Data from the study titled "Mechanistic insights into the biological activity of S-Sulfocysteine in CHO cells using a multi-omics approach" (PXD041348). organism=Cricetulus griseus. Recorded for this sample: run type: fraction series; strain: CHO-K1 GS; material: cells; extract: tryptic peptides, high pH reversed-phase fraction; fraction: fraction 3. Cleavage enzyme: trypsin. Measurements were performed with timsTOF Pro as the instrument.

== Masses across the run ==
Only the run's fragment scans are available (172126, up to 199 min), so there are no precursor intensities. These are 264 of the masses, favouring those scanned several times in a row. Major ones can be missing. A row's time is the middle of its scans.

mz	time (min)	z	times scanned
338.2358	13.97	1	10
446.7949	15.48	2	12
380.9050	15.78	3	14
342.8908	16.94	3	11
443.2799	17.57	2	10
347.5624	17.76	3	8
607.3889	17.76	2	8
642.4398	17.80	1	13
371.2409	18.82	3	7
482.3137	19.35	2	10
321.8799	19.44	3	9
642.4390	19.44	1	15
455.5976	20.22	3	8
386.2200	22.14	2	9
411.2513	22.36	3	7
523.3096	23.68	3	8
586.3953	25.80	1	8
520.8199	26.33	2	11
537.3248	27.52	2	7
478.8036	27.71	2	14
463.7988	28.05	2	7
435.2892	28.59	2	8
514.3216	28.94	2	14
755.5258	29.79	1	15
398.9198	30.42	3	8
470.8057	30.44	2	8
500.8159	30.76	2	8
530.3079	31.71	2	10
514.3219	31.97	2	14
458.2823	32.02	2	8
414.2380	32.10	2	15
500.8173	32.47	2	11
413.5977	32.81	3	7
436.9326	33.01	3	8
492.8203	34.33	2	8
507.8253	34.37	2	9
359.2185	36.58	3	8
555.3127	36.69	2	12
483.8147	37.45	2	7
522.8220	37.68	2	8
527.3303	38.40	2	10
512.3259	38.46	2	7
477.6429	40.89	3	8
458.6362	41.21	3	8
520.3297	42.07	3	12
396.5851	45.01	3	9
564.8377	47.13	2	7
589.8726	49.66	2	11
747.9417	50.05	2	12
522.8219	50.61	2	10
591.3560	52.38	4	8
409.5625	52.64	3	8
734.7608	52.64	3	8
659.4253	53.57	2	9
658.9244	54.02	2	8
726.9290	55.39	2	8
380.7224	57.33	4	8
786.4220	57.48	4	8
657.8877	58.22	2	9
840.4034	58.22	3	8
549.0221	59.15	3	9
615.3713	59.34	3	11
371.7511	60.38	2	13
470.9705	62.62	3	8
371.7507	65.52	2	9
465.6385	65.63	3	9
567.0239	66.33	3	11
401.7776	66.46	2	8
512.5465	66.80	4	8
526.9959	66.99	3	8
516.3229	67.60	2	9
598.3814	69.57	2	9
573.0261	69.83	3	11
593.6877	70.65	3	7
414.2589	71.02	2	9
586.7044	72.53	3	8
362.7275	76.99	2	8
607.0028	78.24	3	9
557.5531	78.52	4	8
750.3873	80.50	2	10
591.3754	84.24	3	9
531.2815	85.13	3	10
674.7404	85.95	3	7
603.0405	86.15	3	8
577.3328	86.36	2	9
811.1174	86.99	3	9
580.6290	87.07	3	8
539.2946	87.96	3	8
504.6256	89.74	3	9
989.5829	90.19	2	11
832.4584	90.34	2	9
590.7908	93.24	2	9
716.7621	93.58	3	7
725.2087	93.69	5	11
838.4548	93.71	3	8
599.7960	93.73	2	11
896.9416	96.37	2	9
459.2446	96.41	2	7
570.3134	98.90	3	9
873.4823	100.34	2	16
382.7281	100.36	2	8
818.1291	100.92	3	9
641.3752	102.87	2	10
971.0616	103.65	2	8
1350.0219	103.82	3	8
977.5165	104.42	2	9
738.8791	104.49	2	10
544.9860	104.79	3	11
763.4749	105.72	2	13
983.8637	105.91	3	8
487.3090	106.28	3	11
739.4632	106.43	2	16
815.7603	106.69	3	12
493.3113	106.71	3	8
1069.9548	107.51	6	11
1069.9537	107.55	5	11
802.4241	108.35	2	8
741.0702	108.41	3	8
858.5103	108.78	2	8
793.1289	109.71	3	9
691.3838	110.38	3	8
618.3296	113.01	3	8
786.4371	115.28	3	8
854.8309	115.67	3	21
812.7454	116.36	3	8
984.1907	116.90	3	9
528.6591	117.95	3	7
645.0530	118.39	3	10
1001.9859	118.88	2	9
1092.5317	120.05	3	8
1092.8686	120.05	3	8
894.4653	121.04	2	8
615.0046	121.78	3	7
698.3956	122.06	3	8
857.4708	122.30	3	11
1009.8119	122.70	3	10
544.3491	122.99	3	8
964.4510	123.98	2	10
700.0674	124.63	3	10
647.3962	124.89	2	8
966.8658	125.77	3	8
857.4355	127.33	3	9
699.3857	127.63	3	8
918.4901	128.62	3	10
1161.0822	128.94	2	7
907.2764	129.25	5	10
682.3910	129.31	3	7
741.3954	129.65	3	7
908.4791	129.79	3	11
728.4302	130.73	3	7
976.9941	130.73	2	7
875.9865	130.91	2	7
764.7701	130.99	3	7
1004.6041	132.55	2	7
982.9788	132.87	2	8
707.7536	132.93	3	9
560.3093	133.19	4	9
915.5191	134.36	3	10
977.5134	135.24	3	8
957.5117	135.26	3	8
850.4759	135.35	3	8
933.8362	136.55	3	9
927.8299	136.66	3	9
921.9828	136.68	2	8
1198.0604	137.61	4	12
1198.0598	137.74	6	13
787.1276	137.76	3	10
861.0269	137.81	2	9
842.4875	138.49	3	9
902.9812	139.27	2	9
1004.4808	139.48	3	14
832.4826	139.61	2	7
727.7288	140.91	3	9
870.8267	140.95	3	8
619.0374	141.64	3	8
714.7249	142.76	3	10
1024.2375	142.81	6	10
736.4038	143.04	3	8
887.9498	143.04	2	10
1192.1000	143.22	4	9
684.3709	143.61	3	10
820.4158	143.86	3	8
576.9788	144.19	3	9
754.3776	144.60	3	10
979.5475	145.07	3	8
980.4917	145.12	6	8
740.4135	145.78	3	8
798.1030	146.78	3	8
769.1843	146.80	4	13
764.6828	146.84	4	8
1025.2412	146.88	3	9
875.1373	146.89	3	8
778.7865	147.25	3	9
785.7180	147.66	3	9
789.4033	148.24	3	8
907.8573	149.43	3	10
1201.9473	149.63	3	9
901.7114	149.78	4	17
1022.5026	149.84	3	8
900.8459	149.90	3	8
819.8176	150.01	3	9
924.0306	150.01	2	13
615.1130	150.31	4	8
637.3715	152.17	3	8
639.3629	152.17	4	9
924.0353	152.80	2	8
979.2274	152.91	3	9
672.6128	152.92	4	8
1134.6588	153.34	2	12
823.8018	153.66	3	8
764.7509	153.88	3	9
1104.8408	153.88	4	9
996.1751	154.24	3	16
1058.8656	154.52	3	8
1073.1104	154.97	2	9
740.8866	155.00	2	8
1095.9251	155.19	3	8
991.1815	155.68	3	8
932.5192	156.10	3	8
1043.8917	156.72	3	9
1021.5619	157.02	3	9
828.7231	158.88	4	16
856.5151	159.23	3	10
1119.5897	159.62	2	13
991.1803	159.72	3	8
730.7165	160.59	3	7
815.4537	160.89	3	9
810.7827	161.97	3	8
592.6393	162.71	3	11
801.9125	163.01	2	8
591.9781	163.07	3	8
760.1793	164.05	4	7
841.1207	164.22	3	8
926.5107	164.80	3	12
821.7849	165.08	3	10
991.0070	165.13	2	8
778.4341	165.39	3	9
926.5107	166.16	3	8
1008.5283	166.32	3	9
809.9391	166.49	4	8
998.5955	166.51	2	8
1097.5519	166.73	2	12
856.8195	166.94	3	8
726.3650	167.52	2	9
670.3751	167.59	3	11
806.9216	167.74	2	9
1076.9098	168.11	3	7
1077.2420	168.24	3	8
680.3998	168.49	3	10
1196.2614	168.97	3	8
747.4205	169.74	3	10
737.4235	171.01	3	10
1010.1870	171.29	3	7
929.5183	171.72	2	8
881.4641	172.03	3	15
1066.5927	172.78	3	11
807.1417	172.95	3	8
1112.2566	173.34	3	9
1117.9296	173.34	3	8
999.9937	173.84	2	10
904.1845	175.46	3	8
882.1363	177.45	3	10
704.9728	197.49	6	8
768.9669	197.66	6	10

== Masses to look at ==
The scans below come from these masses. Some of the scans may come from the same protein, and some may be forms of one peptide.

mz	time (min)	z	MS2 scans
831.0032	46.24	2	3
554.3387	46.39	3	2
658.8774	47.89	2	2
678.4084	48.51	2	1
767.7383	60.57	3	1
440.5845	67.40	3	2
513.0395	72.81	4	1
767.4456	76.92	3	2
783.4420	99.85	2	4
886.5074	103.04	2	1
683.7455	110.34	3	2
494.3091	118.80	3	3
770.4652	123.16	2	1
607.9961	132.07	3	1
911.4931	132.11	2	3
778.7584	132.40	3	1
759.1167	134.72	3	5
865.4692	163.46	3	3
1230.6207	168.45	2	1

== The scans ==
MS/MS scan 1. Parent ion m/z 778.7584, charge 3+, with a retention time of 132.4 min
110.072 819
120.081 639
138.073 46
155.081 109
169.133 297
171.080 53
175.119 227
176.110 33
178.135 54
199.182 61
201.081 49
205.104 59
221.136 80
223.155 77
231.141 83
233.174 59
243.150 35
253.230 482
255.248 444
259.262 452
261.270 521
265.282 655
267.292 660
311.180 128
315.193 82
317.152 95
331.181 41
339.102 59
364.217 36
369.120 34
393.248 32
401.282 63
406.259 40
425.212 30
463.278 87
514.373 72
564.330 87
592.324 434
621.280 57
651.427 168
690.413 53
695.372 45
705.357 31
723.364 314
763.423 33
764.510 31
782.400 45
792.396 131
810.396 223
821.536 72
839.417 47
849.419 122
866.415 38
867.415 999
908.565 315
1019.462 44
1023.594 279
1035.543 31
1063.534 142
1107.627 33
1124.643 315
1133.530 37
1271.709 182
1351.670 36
Sequence: [TMTpro]-TGEMSGPVFTDSGIHIILR - fairly high, 90%
Protein: Peptidyl-prolyl cis-trans isomerase (I79_005909, G3H6F2)
Peak annotations:
110.072 → Imm-H
120.081 → Imm-F
155.081 → int. GP
175.119 → y1
401.282 → y3
406.259 → b1
463.278 → b2
514.373 → y4
564.330 → a3
592.324 → b3
651.427 → y5
695.372 → a4
705.357 → b4-H2O
723.364 → b4
764.510 → y6
782.400 → a5
792.396 → b5-H2O
810.396 → b5
821.536 → y7
839.417 → a6
849.419 → b6-H2O
867.415 → b6
908.565 → y8
1023.594 → y9
1035.543 → a8
1063.534 → b8
1107.627 → y10-NH3
1124.643 → y10
1271.709 → y11

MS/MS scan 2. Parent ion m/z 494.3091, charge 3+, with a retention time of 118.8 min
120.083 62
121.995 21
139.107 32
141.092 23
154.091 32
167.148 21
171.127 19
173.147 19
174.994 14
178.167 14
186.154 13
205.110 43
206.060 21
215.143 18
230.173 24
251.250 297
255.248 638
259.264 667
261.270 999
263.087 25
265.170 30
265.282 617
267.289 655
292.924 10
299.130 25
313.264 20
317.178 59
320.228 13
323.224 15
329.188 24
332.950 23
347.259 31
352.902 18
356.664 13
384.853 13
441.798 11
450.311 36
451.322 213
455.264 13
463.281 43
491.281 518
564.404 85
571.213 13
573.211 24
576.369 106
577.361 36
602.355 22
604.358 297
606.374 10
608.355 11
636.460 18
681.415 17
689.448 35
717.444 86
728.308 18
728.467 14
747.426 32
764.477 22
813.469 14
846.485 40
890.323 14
Sequence: [TMTpro]-GELLEAIK[TMTpro] - medium, 75% or anything else - very low, 25%
Protein: Superoxide dismutase (Sod2, A0A9J7JGJ2), if the peptide is right
Peak annotations:
451.322 → y1
463.281 → a2
491.281 → b2
564.404 → y2
576.369 → a3
604.358 → b3
689.448 → a4
717.444 → b4
764.477 → y4
846.485 → b5

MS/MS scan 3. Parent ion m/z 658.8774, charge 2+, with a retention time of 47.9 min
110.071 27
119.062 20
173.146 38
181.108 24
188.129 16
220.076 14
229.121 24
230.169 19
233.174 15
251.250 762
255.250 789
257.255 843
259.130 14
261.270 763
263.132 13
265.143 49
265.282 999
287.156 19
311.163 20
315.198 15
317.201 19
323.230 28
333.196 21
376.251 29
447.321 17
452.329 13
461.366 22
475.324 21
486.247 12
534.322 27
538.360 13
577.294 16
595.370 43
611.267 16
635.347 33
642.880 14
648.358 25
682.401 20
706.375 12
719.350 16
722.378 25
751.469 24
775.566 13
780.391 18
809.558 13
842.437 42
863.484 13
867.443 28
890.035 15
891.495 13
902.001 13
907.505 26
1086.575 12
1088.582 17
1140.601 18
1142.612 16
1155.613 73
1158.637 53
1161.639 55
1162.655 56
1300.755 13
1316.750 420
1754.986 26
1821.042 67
Sequence: [TMTpro]-AVC[Carbamidomethyl]SGSK[TMTpro] - fairly high, 90%
Protein: Protein arginine N-methyltransferase 9 (Prmt9, A0A9J7JM48)
Peak annotations:
333.196 → y4-NH3²⁺
376.251 → b1
447.321 → a2
475.324 → b2
538.360 → y2
595.370 → y3
635.347 → b3
682.401 → y4
722.378 → b4
842.437 → y5
1316.750 → prec

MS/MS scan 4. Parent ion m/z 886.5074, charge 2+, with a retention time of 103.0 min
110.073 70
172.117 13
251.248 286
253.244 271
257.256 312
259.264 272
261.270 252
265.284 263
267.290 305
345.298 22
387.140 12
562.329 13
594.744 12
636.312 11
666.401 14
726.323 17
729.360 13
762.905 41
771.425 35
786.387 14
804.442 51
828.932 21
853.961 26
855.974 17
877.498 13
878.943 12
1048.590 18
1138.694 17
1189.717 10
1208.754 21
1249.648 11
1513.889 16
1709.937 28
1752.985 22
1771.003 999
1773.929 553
Sequence: none found

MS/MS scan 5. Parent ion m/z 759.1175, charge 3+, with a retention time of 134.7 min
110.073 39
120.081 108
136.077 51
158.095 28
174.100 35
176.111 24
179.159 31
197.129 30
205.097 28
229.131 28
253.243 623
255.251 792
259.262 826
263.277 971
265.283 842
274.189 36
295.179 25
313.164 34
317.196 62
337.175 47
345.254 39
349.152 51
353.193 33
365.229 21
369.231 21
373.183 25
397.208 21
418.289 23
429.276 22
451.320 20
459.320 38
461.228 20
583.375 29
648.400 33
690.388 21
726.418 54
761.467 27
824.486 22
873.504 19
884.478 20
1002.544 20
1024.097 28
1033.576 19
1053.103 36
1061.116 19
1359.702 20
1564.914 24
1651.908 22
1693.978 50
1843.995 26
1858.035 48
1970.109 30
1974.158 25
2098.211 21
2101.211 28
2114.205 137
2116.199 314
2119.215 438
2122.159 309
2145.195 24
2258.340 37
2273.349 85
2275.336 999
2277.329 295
Sequence: [TMTpro]-ITELK[TMTpro]EEIEMK[TMTpro] - fairly high, 90%
Protein: Prefoldin subunit 4 (Pfdn4, A0A8C2LU07)
Peak annotations:
418.289 → b1
451.320 → y1
648.400 → b3
726.418 → b7²⁺
761.467 → b4
824.486 → y4
1564.914 → b8
1693.978 → b9
1858.035 → y10
2275.336 → prec

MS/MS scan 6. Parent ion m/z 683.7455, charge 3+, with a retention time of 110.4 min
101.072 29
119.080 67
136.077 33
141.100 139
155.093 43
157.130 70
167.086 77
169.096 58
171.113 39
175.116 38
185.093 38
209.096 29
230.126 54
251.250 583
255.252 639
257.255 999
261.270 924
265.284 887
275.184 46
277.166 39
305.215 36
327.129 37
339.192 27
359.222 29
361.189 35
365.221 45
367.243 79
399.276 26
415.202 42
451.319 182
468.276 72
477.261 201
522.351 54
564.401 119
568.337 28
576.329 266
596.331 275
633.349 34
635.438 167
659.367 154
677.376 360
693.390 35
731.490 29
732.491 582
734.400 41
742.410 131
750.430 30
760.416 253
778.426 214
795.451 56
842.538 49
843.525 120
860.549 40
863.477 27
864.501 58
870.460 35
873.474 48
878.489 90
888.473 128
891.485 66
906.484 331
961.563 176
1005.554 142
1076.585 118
Sequence: [TMTpro]-GDVTTQVALQPALK[TMTpro] - high, 99%
Protein: Superoxide dismutase (Sod2, A0A9J7JGJ2)
Peak annotations:
101.072 → Imm-Q
305.215 → intact tag
451.319 → y1
477.261 → b2
564.401 → y2
576.329 → b3
635.438 → y3
659.367 → b4-H2O
677.376 → b4
732.491 → y4
750.430 → a5
760.416 → b5-H2O
778.426 → b5
843.525 → y5-NH3
860.549 → y5
878.489 → a6
888.473 → b6-H2O
906.484 → b6
1005.554 → b7
1076.585 → b8

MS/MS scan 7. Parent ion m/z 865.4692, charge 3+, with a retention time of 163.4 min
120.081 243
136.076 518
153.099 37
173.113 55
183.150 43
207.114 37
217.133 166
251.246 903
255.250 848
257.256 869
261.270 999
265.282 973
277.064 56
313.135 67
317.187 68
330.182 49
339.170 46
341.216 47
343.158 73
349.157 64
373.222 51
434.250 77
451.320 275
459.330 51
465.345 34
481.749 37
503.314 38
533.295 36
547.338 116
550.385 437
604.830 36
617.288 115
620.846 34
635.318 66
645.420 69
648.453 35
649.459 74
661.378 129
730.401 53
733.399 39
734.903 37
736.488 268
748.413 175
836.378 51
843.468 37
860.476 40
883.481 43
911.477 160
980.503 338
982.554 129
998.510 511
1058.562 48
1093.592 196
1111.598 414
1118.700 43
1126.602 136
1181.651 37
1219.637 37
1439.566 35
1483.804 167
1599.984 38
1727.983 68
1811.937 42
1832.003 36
Sequence: [TMTpro]-ELNSYSIPFLGSDMSVVK[TMTpro] - high, 99%
Protein: Saccharopine dehydrogenase-like oxidoreductase (Sccpdh, A0A3L7HIG1)
Peak annotations:
120.081 → Imm-F
136.076 → Imm-Y
434.250 → b1
451.320 → y1
547.338 → b2
550.385 → y2
617.288 → int. PFLGSD
649.459 → y3
661.378 → b3
730.401 → b4-H2O
733.399 → y11-H2O²⁺
736.488 → y4
748.413 → b4
883.481 → a5
911.477 → b5
980.503 → b6-H2O
982.554 → y6
998.510 → b6
1093.592 → b7-H2O
1111.598 → b7
1126.602 → y8
1483.804 → y11

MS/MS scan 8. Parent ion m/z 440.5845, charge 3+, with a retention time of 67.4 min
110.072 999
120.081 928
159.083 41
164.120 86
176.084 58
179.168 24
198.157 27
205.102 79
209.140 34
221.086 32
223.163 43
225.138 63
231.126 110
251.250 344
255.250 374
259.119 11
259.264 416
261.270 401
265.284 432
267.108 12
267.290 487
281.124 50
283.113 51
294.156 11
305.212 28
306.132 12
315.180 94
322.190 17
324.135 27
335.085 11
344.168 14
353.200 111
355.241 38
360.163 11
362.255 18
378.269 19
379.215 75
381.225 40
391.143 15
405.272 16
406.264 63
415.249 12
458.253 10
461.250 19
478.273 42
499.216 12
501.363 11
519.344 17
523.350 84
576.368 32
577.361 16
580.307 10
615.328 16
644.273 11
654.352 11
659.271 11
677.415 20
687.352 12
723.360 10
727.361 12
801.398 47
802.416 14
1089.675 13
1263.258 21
Sequence: [TMTpro]-TLGEHVGFR - high, 99%
Protein: KDEL motif-containing protein 1 (H671_2g5847, A0A061IJC9)
Peak annotations:
110.072 → Imm-H
120.081 → Imm-F
231.126 → y4-NH3²⁺
294.156 → int. HVG
305.212 → intact tag
322.190 → y2
378.269 → a1
379.215 → y3
406.264 → b1
461.250 → y4-NH3
478.273 → y4
519.344 → b2
576.368 → b3
615.328 → y5
727.361 → y6-NH3
801.398 → y7

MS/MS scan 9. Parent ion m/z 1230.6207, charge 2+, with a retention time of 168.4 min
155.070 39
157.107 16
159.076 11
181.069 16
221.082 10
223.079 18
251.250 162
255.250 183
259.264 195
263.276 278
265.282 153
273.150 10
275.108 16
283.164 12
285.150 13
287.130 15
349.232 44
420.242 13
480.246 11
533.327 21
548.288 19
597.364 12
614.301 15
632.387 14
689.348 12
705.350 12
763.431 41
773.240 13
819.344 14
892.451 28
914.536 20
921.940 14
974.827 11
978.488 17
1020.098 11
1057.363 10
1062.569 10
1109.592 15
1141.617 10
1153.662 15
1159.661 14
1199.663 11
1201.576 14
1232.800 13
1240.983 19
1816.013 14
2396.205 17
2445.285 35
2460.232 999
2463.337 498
Sequence: [TMTpro]-DIVMPTYDLTDSVLETMGR - medium, 70% or anything else - very low, 30%
Protein: KDEL motif-containing protein 1 (H671_2g5847, A0A061IJC9), if the peptide is right
Peak annotations:
157.107 → y1-H2O
420.242 → b1
533.327 → b2
632.387 → b3
763.431 → b4
892.451 → y8
2460.232 → prec

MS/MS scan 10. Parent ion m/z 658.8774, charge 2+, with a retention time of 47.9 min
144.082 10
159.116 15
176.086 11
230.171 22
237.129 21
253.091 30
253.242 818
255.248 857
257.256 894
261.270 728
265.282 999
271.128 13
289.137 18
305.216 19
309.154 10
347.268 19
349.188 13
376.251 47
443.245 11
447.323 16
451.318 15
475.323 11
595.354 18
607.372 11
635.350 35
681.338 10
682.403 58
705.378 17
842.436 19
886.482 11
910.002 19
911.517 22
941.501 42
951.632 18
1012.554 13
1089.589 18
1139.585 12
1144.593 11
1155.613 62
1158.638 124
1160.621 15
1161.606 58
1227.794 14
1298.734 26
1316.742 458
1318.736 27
Same precursor as scan 3 and at about the same time. The peaks in common include that scan's b1, b2, b3, y4 and y5.
Sequence: [TMTpro]-AVC[Carbamidomethyl]SGSK[TMTpro] - fairly high, 90%
Protein: Protein arginine N-methyltransferase 9 (Prmt9, A0A9J7JM48)
Peak annotations:
305.216 → intact tag
376.251 → b1
447.323 → a2
451.318 → y1
475.323 → b2
635.350 → b3
682.403 → y4
842.436 → y5
941.501 → y6
1316.742 → prec

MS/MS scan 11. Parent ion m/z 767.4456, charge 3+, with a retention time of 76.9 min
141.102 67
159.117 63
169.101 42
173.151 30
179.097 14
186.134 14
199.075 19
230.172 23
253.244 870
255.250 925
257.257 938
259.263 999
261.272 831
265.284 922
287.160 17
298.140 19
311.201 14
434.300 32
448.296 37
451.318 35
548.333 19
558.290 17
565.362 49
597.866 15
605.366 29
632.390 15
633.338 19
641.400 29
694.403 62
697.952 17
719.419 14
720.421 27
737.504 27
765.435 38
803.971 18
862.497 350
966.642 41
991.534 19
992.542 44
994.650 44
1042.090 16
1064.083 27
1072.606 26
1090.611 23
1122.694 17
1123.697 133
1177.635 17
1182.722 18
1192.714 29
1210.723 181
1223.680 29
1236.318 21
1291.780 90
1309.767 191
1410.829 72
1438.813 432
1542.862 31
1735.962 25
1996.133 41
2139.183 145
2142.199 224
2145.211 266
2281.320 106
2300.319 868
Sequence: [TMTpro]-K[TMTpro]SAVESVEPAENK[TMTpro] - high, 99%
Protein: Signal recognition particle 14 kDa protein (Srp14, A0A8C2N8M7)
Peak annotations:
448.296 → b3²⁺
451.318 → y1
548.333 → y2-NH3
565.362 → y2
694.403 → y3
737.504 → b1
765.435 → y4
803.971 → b10²⁺
862.497 → y5
991.534 → y6
994.650 → b4
1072.606 → y7-H2O
1090.611 → y7
1123.697 → b5
1177.635 → y8
1182.722 → a6
1192.714 → b6-H2O
1210.723 → b6
1291.780 → b7-H2O
1438.813 → b8
1735.962 → b11
2300.319 → prec

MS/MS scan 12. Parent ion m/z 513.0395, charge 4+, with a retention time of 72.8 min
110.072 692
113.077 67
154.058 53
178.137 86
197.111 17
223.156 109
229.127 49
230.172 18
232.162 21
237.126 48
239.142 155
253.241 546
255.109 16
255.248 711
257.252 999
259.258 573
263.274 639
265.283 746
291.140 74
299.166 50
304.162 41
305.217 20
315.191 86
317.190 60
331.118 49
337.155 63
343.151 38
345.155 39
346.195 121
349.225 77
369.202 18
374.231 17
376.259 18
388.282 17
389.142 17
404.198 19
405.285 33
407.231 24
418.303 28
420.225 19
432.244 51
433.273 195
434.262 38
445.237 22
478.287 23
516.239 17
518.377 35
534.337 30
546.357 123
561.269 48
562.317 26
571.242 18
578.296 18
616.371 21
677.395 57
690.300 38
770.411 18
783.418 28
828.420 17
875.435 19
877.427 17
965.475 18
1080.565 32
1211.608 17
Sequence: [TMTpro]-QLMHLK[TMTpro]EEQER - medium, 70% or anything else - very low, 30%
Protein: IRF4-binding protein (Def6, A0A9J7KDS9), if the peptide is right
Peak annotations:
110.072 → Imm-H
304.162 → y2
305.217 → intact tag
405.285 → a1
433.273 → b1
546.357 → b2
561.269 → y4
677.395 → b3
690.300 → y5

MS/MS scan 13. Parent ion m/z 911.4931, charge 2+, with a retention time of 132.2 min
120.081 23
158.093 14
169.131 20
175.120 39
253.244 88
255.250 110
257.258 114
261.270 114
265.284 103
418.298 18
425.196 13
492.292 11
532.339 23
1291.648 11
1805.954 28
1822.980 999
Sequence: [TMTpro]-INPVEFNPDFVAR - fairly high, 90%
Protein: Multifunctional methyltransferase subunit TRM112-like protein (Trmt112, A0A9J7JLJ3)
Peak annotations:
120.081 → Imm-F
158.093 → y1-NH3
175.120 → y1
418.298 → b1
492.292 → y4
532.339 → b2

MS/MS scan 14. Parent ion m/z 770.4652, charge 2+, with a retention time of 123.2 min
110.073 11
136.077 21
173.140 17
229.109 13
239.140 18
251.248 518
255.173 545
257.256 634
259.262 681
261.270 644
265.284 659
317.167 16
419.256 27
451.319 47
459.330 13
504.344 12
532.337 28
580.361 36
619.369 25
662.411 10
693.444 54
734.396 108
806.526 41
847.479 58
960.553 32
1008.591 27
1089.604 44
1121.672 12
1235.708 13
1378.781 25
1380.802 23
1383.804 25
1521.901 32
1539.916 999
Sequence: [TMTpro]-NLSDLLEK[TMTpro] - fairly high, 90%
Protein: KDEL motif-containing protein 1 (H671_2g5847, A0A061IJC9)
Peak annotations:
419.256 → b1
451.319 → y1
504.344 → a2
532.337 → b2
580.361 → y2
619.369 → b3
693.444 → y3
734.396 → b4
806.526 → y4
847.479 → b5
960.553 → b6
1008.591 → y6
1089.604 → b7
1121.672 → y7
1539.916 → prec

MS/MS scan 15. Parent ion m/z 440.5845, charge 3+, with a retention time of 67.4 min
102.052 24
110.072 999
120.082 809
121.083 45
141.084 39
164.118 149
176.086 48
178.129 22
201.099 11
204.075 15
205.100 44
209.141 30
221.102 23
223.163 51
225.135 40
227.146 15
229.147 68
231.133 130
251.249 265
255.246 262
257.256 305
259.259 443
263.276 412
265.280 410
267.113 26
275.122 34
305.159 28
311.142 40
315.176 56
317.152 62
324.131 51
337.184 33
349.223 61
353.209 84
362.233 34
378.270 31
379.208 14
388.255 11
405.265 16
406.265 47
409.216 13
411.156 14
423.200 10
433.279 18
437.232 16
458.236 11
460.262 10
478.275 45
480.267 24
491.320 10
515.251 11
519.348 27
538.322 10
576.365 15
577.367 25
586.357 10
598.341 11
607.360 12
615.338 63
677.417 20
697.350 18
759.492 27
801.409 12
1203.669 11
The same precursor as scan 8 and at about the same time. The peaks in common include that scan's b1, b2, b3, y3, y4, y5 and y7.
Sequence: [TMTpro]-TLGEHVGFR - high, 99%
Protein: KDEL motif-containing protein 1 (H671_2g5847, A0A061IJC9)
Peak annotations:
110.072 → Imm-H
120.082 → Imm-F
231.133 → y4-NH3²⁺
305.159 → y2-NH3
324.131 → int. GEH
378.270 → a1
379.208 → y3
406.265 → b1
423.200 → int. GEHV
478.275 → y4
519.348 → b2
576.365 → b3
615.338 → y5
801.409 → y7

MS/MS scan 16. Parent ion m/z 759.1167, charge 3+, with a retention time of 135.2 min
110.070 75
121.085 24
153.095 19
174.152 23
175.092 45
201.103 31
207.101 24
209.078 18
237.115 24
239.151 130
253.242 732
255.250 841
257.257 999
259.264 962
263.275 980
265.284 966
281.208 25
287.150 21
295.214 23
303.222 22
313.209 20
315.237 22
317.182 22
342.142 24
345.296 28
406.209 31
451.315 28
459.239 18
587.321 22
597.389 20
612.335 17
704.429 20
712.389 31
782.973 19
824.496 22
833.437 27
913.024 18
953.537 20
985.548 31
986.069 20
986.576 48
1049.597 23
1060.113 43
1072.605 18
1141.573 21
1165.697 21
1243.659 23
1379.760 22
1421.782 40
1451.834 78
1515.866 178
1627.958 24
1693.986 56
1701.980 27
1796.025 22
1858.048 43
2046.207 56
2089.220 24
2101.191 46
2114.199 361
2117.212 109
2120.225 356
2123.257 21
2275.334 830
The same precursor as scan 5 and at about the same time. Recurring here: that scan's b9, y1, y4 and y10.
Sequence: [TMTpro]-ITELK[TMTpro]EEIEMK[TMTpro] - fairly high, 90%
Protein: Prefoldin subunit 4 (Pfdn4, A0A8C2LU07)
Peak annotations:
451.315 → y1
597.389 → b5²⁺
782.973 → b8²⁺
824.496 → y4
913.024 → b10²⁺
953.537 → y5
1451.834 → b7
1627.958 → y8
1693.986 → b9
1858.048 → y10
2275.334 → prec

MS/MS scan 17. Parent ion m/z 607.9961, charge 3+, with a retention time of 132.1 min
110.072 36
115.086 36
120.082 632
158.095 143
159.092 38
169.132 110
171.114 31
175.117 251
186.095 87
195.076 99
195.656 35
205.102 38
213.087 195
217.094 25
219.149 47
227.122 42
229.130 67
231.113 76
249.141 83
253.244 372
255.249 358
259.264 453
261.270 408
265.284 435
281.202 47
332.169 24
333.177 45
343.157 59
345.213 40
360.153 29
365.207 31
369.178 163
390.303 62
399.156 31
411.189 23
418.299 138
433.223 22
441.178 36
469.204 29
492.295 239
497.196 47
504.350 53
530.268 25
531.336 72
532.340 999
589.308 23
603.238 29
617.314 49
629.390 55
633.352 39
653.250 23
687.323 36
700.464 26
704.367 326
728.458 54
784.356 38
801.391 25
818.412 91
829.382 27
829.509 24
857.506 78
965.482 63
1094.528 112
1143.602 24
The same neutral mass as scan 13, in a different charge state and at about the same time. Shared peaks include that scan's b1, b2, y1 and y4.
Sequence: [TMTpro]-INPVEFNPDFVAR - high, 99%
Protein: Multifunctional methyltransferase subunit TRM112-like protein (Trmt112, A0A9J7JLJ3)
Peak annotations:
120.082 → Imm-F
158.095 → y1-NH3
171.114 → int. VA
175.117 → y1
213.087 → int. PD
229.130 → y2-NH3
360.153 → int. PDF
390.303 → a1
418.299 → b1
492.295 → y4
504.350 → a2
532.340 → b2
589.308 → y5-H2O
629.390 → b3
700.464 → a4
704.367 → y6
728.458 → b4
801.391 → y7-NH3
818.412 → y7
829.509 → a5
857.506 → b5
965.482 → y8
1094.528 → y9

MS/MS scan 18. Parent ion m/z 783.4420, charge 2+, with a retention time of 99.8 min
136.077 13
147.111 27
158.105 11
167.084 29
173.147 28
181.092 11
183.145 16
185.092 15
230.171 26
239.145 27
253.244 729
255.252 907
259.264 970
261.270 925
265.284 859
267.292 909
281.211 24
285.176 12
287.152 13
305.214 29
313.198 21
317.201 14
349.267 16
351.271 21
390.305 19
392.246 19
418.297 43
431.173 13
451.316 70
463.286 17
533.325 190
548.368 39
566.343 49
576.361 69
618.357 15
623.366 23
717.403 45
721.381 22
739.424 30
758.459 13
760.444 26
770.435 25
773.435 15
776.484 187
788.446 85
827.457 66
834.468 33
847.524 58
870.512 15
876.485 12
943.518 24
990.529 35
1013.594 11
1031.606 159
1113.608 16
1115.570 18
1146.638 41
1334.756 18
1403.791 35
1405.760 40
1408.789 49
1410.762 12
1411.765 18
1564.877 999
Sequence: [TMTpro]-SAIYGFGDK[TMTpro] - fairly high, 90%
Protein: Saccharopine dehydrogenase-like oxidoreductase (Sccpdh, A0A3L7HIG1)
Peak annotations:
136.077 → Imm-Y
305.214 → intact tag
392.246 → b1
451.316 → y1
463.286 → b2
548.368 → a3
566.343 → y2
576.361 → b3
623.366 → y3
739.424 → b4
770.435 → y4
827.457 → y5
943.518 → b6
990.529 → y6
1115.570 → b8
Likely also present: [TMTpro]-IDPSAPLDK[TMTpro], 2+, precursor 782.46. Ions: b2 533.325, y4 776.484, b5 788.446, y5 847.524, y7 1031.606, b8 1113.608

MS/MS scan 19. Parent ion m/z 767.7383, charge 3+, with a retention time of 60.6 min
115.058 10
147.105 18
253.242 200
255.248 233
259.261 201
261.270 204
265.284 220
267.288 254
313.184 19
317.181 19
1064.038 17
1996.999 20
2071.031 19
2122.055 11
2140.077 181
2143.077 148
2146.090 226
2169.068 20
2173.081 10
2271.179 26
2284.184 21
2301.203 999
Sequence: [TMTpro]-LLTEIHGGAGGSSSGRAEAAR - low, 50% or [TMTpro]-TRMGGEK[TMTpro]DWPLSC[Carbamidomethyl]R - very low, 15% or [TMTpro]-SQWERPSGGSSVGGSSK[TMTpro] - very low, 10% or anything else - very low, 25%
Another sequence also explains some of the peaks.
Peak annotations, taking the likeliest candidate: none made

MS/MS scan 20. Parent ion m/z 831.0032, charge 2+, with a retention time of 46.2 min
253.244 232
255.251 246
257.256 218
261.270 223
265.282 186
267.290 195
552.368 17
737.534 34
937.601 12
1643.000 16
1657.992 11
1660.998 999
Sequence: [TMTpro]-K[TMTpro]AEGDTK[TMTpro] - fairly high, 90%
Protein: Non-histone chromosomal protein HMG-17 (H671_1g3721, A0A061IMU0)
Peak annotations:
552.368 → y2
937.601 → b3
1660.998 → prec

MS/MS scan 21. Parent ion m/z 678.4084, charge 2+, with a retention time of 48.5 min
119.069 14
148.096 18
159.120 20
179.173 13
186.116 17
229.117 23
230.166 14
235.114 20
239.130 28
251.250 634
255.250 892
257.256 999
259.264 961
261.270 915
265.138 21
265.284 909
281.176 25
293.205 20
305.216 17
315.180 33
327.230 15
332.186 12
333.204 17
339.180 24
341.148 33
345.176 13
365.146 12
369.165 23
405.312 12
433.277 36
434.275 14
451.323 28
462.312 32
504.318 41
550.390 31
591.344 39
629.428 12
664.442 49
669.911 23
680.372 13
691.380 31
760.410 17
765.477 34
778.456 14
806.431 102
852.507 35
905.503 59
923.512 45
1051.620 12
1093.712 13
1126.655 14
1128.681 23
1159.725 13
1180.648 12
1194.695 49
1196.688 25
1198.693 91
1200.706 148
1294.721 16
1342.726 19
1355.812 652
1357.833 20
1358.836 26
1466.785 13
Sequence: [TMTpro]-QASTNVK[TMTpro] - fairly high, 90%
Protein: IRF4-binding protein (Def6, A0A9J7KDS9)
Peak annotations:
305.216 → intact tag
433.277 → b1
451.323 → y1
504.318 → b2
550.390 → y2
591.344 → b3
664.442 → y3
765.477 → y4
806.431 → b5
852.507 → y5
905.503 → b6
1355.812 → prec

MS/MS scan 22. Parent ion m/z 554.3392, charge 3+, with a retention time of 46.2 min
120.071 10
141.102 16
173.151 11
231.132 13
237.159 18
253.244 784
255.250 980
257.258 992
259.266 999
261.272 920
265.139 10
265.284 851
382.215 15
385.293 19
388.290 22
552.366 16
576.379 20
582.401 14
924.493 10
Sequence: [TMTpro]-K[TMTpro]AEGDTK[TMTpro] - fairly high, 90%
Protein: Non-histone chromosomal protein HMG-17 (H671_1g3721, A0A061IMU0)
Peak annotations:
552.366 → y2
924.493 → y6

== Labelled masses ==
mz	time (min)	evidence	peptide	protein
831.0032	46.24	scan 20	[TMTpro]-K[TMTpro]AEGDTK[TMTpro]	Non-histone chromosomal protein HMG-17 (A0A061IMU0)
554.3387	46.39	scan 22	[TMTpro]-K[TMTpro]AEGDTK[TMTpro]	Non-histone chromosomal protein HMG-17 (A0A061IMU0)
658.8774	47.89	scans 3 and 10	[TMTpro]-AVC[Carbamidomethyl]SGSK[TMTpro]	Prmt9
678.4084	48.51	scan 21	[TMTpro]-QASTNVK[TMTpro]	Def6
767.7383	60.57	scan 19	[TMTpro]-LLTEIHGGAGGSSSGRAEAAR (only a guess)	-
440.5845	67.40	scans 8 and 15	[TMTpro]-TLGEHVGFR	KDEL motif-containing protein 1 (A0A061IJC9)
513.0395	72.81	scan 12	[TMTpro]-QLMHLK[TMTpro]EEQER (uncertain)	Def6, if the peptide is right
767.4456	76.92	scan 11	[TMTpro]-K[TMTpro]SAVESVEPAENK[TMTpro]	Srp14
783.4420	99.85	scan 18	[TMTpro]-SAIYGFGDK[TMTpro]	Sccpdh
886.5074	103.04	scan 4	unknown	-
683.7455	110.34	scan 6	[TMTpro]-GDVTTQVALQPALK[TMTpro]	Sod2
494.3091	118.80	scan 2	[TMTpro]-GELLEAIK[TMTpro] (uncertain)	Sod2, if the peptide is right
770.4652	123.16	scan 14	[TMTpro]-NLSDLLEK[TMTpro]	KDEL motif-containing protein 1 (A0A061IJC9)
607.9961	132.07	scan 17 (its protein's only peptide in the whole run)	[TMTpro]-INPVEFNPDFVAR	Trmt112 (rests on one peptide)
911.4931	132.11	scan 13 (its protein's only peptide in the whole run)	[TMTpro]-INPVEFNPDFVAR	Trmt112 (rests on one peptide)
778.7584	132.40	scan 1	[TMTpro]-TGEMSGPVFTDSGIHIILR	Peptidyl-prolyl cis-trans isomerase (G3H6F2)
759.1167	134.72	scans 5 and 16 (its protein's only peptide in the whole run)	[TMTpro]-ITELK[TMTpro]EEIEMK[TMTpro]	Pfdn4 (rests on one peptide)
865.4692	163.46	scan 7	[TMTpro]-ELNSYSIPFLGSDMSVVK[TMTpro]	Sccpdh
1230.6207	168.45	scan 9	[TMTpro]-DIVMPTYDLTDSVLETMGR (uncertain)	KDEL motif-containing protein 1 (A0A061IJC9), if the peptide is right

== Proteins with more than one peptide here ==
- Scans 7 and 18: 2 peptides of Saccharopine dehydrogenase-like oxidoreductase (Sccpdh, A0A3L7HIG1). These scans cover residues 199-207 and 240-257 of its 429 residues.
- Scans 8, 14 and 15: 2 peptides of KDEL motif-containing protein 1 (H671_2g5847, A0A061IJC9). These scans cover residues 203-211 and 414-421 of its 951 residues. Scan 9 may belong here too.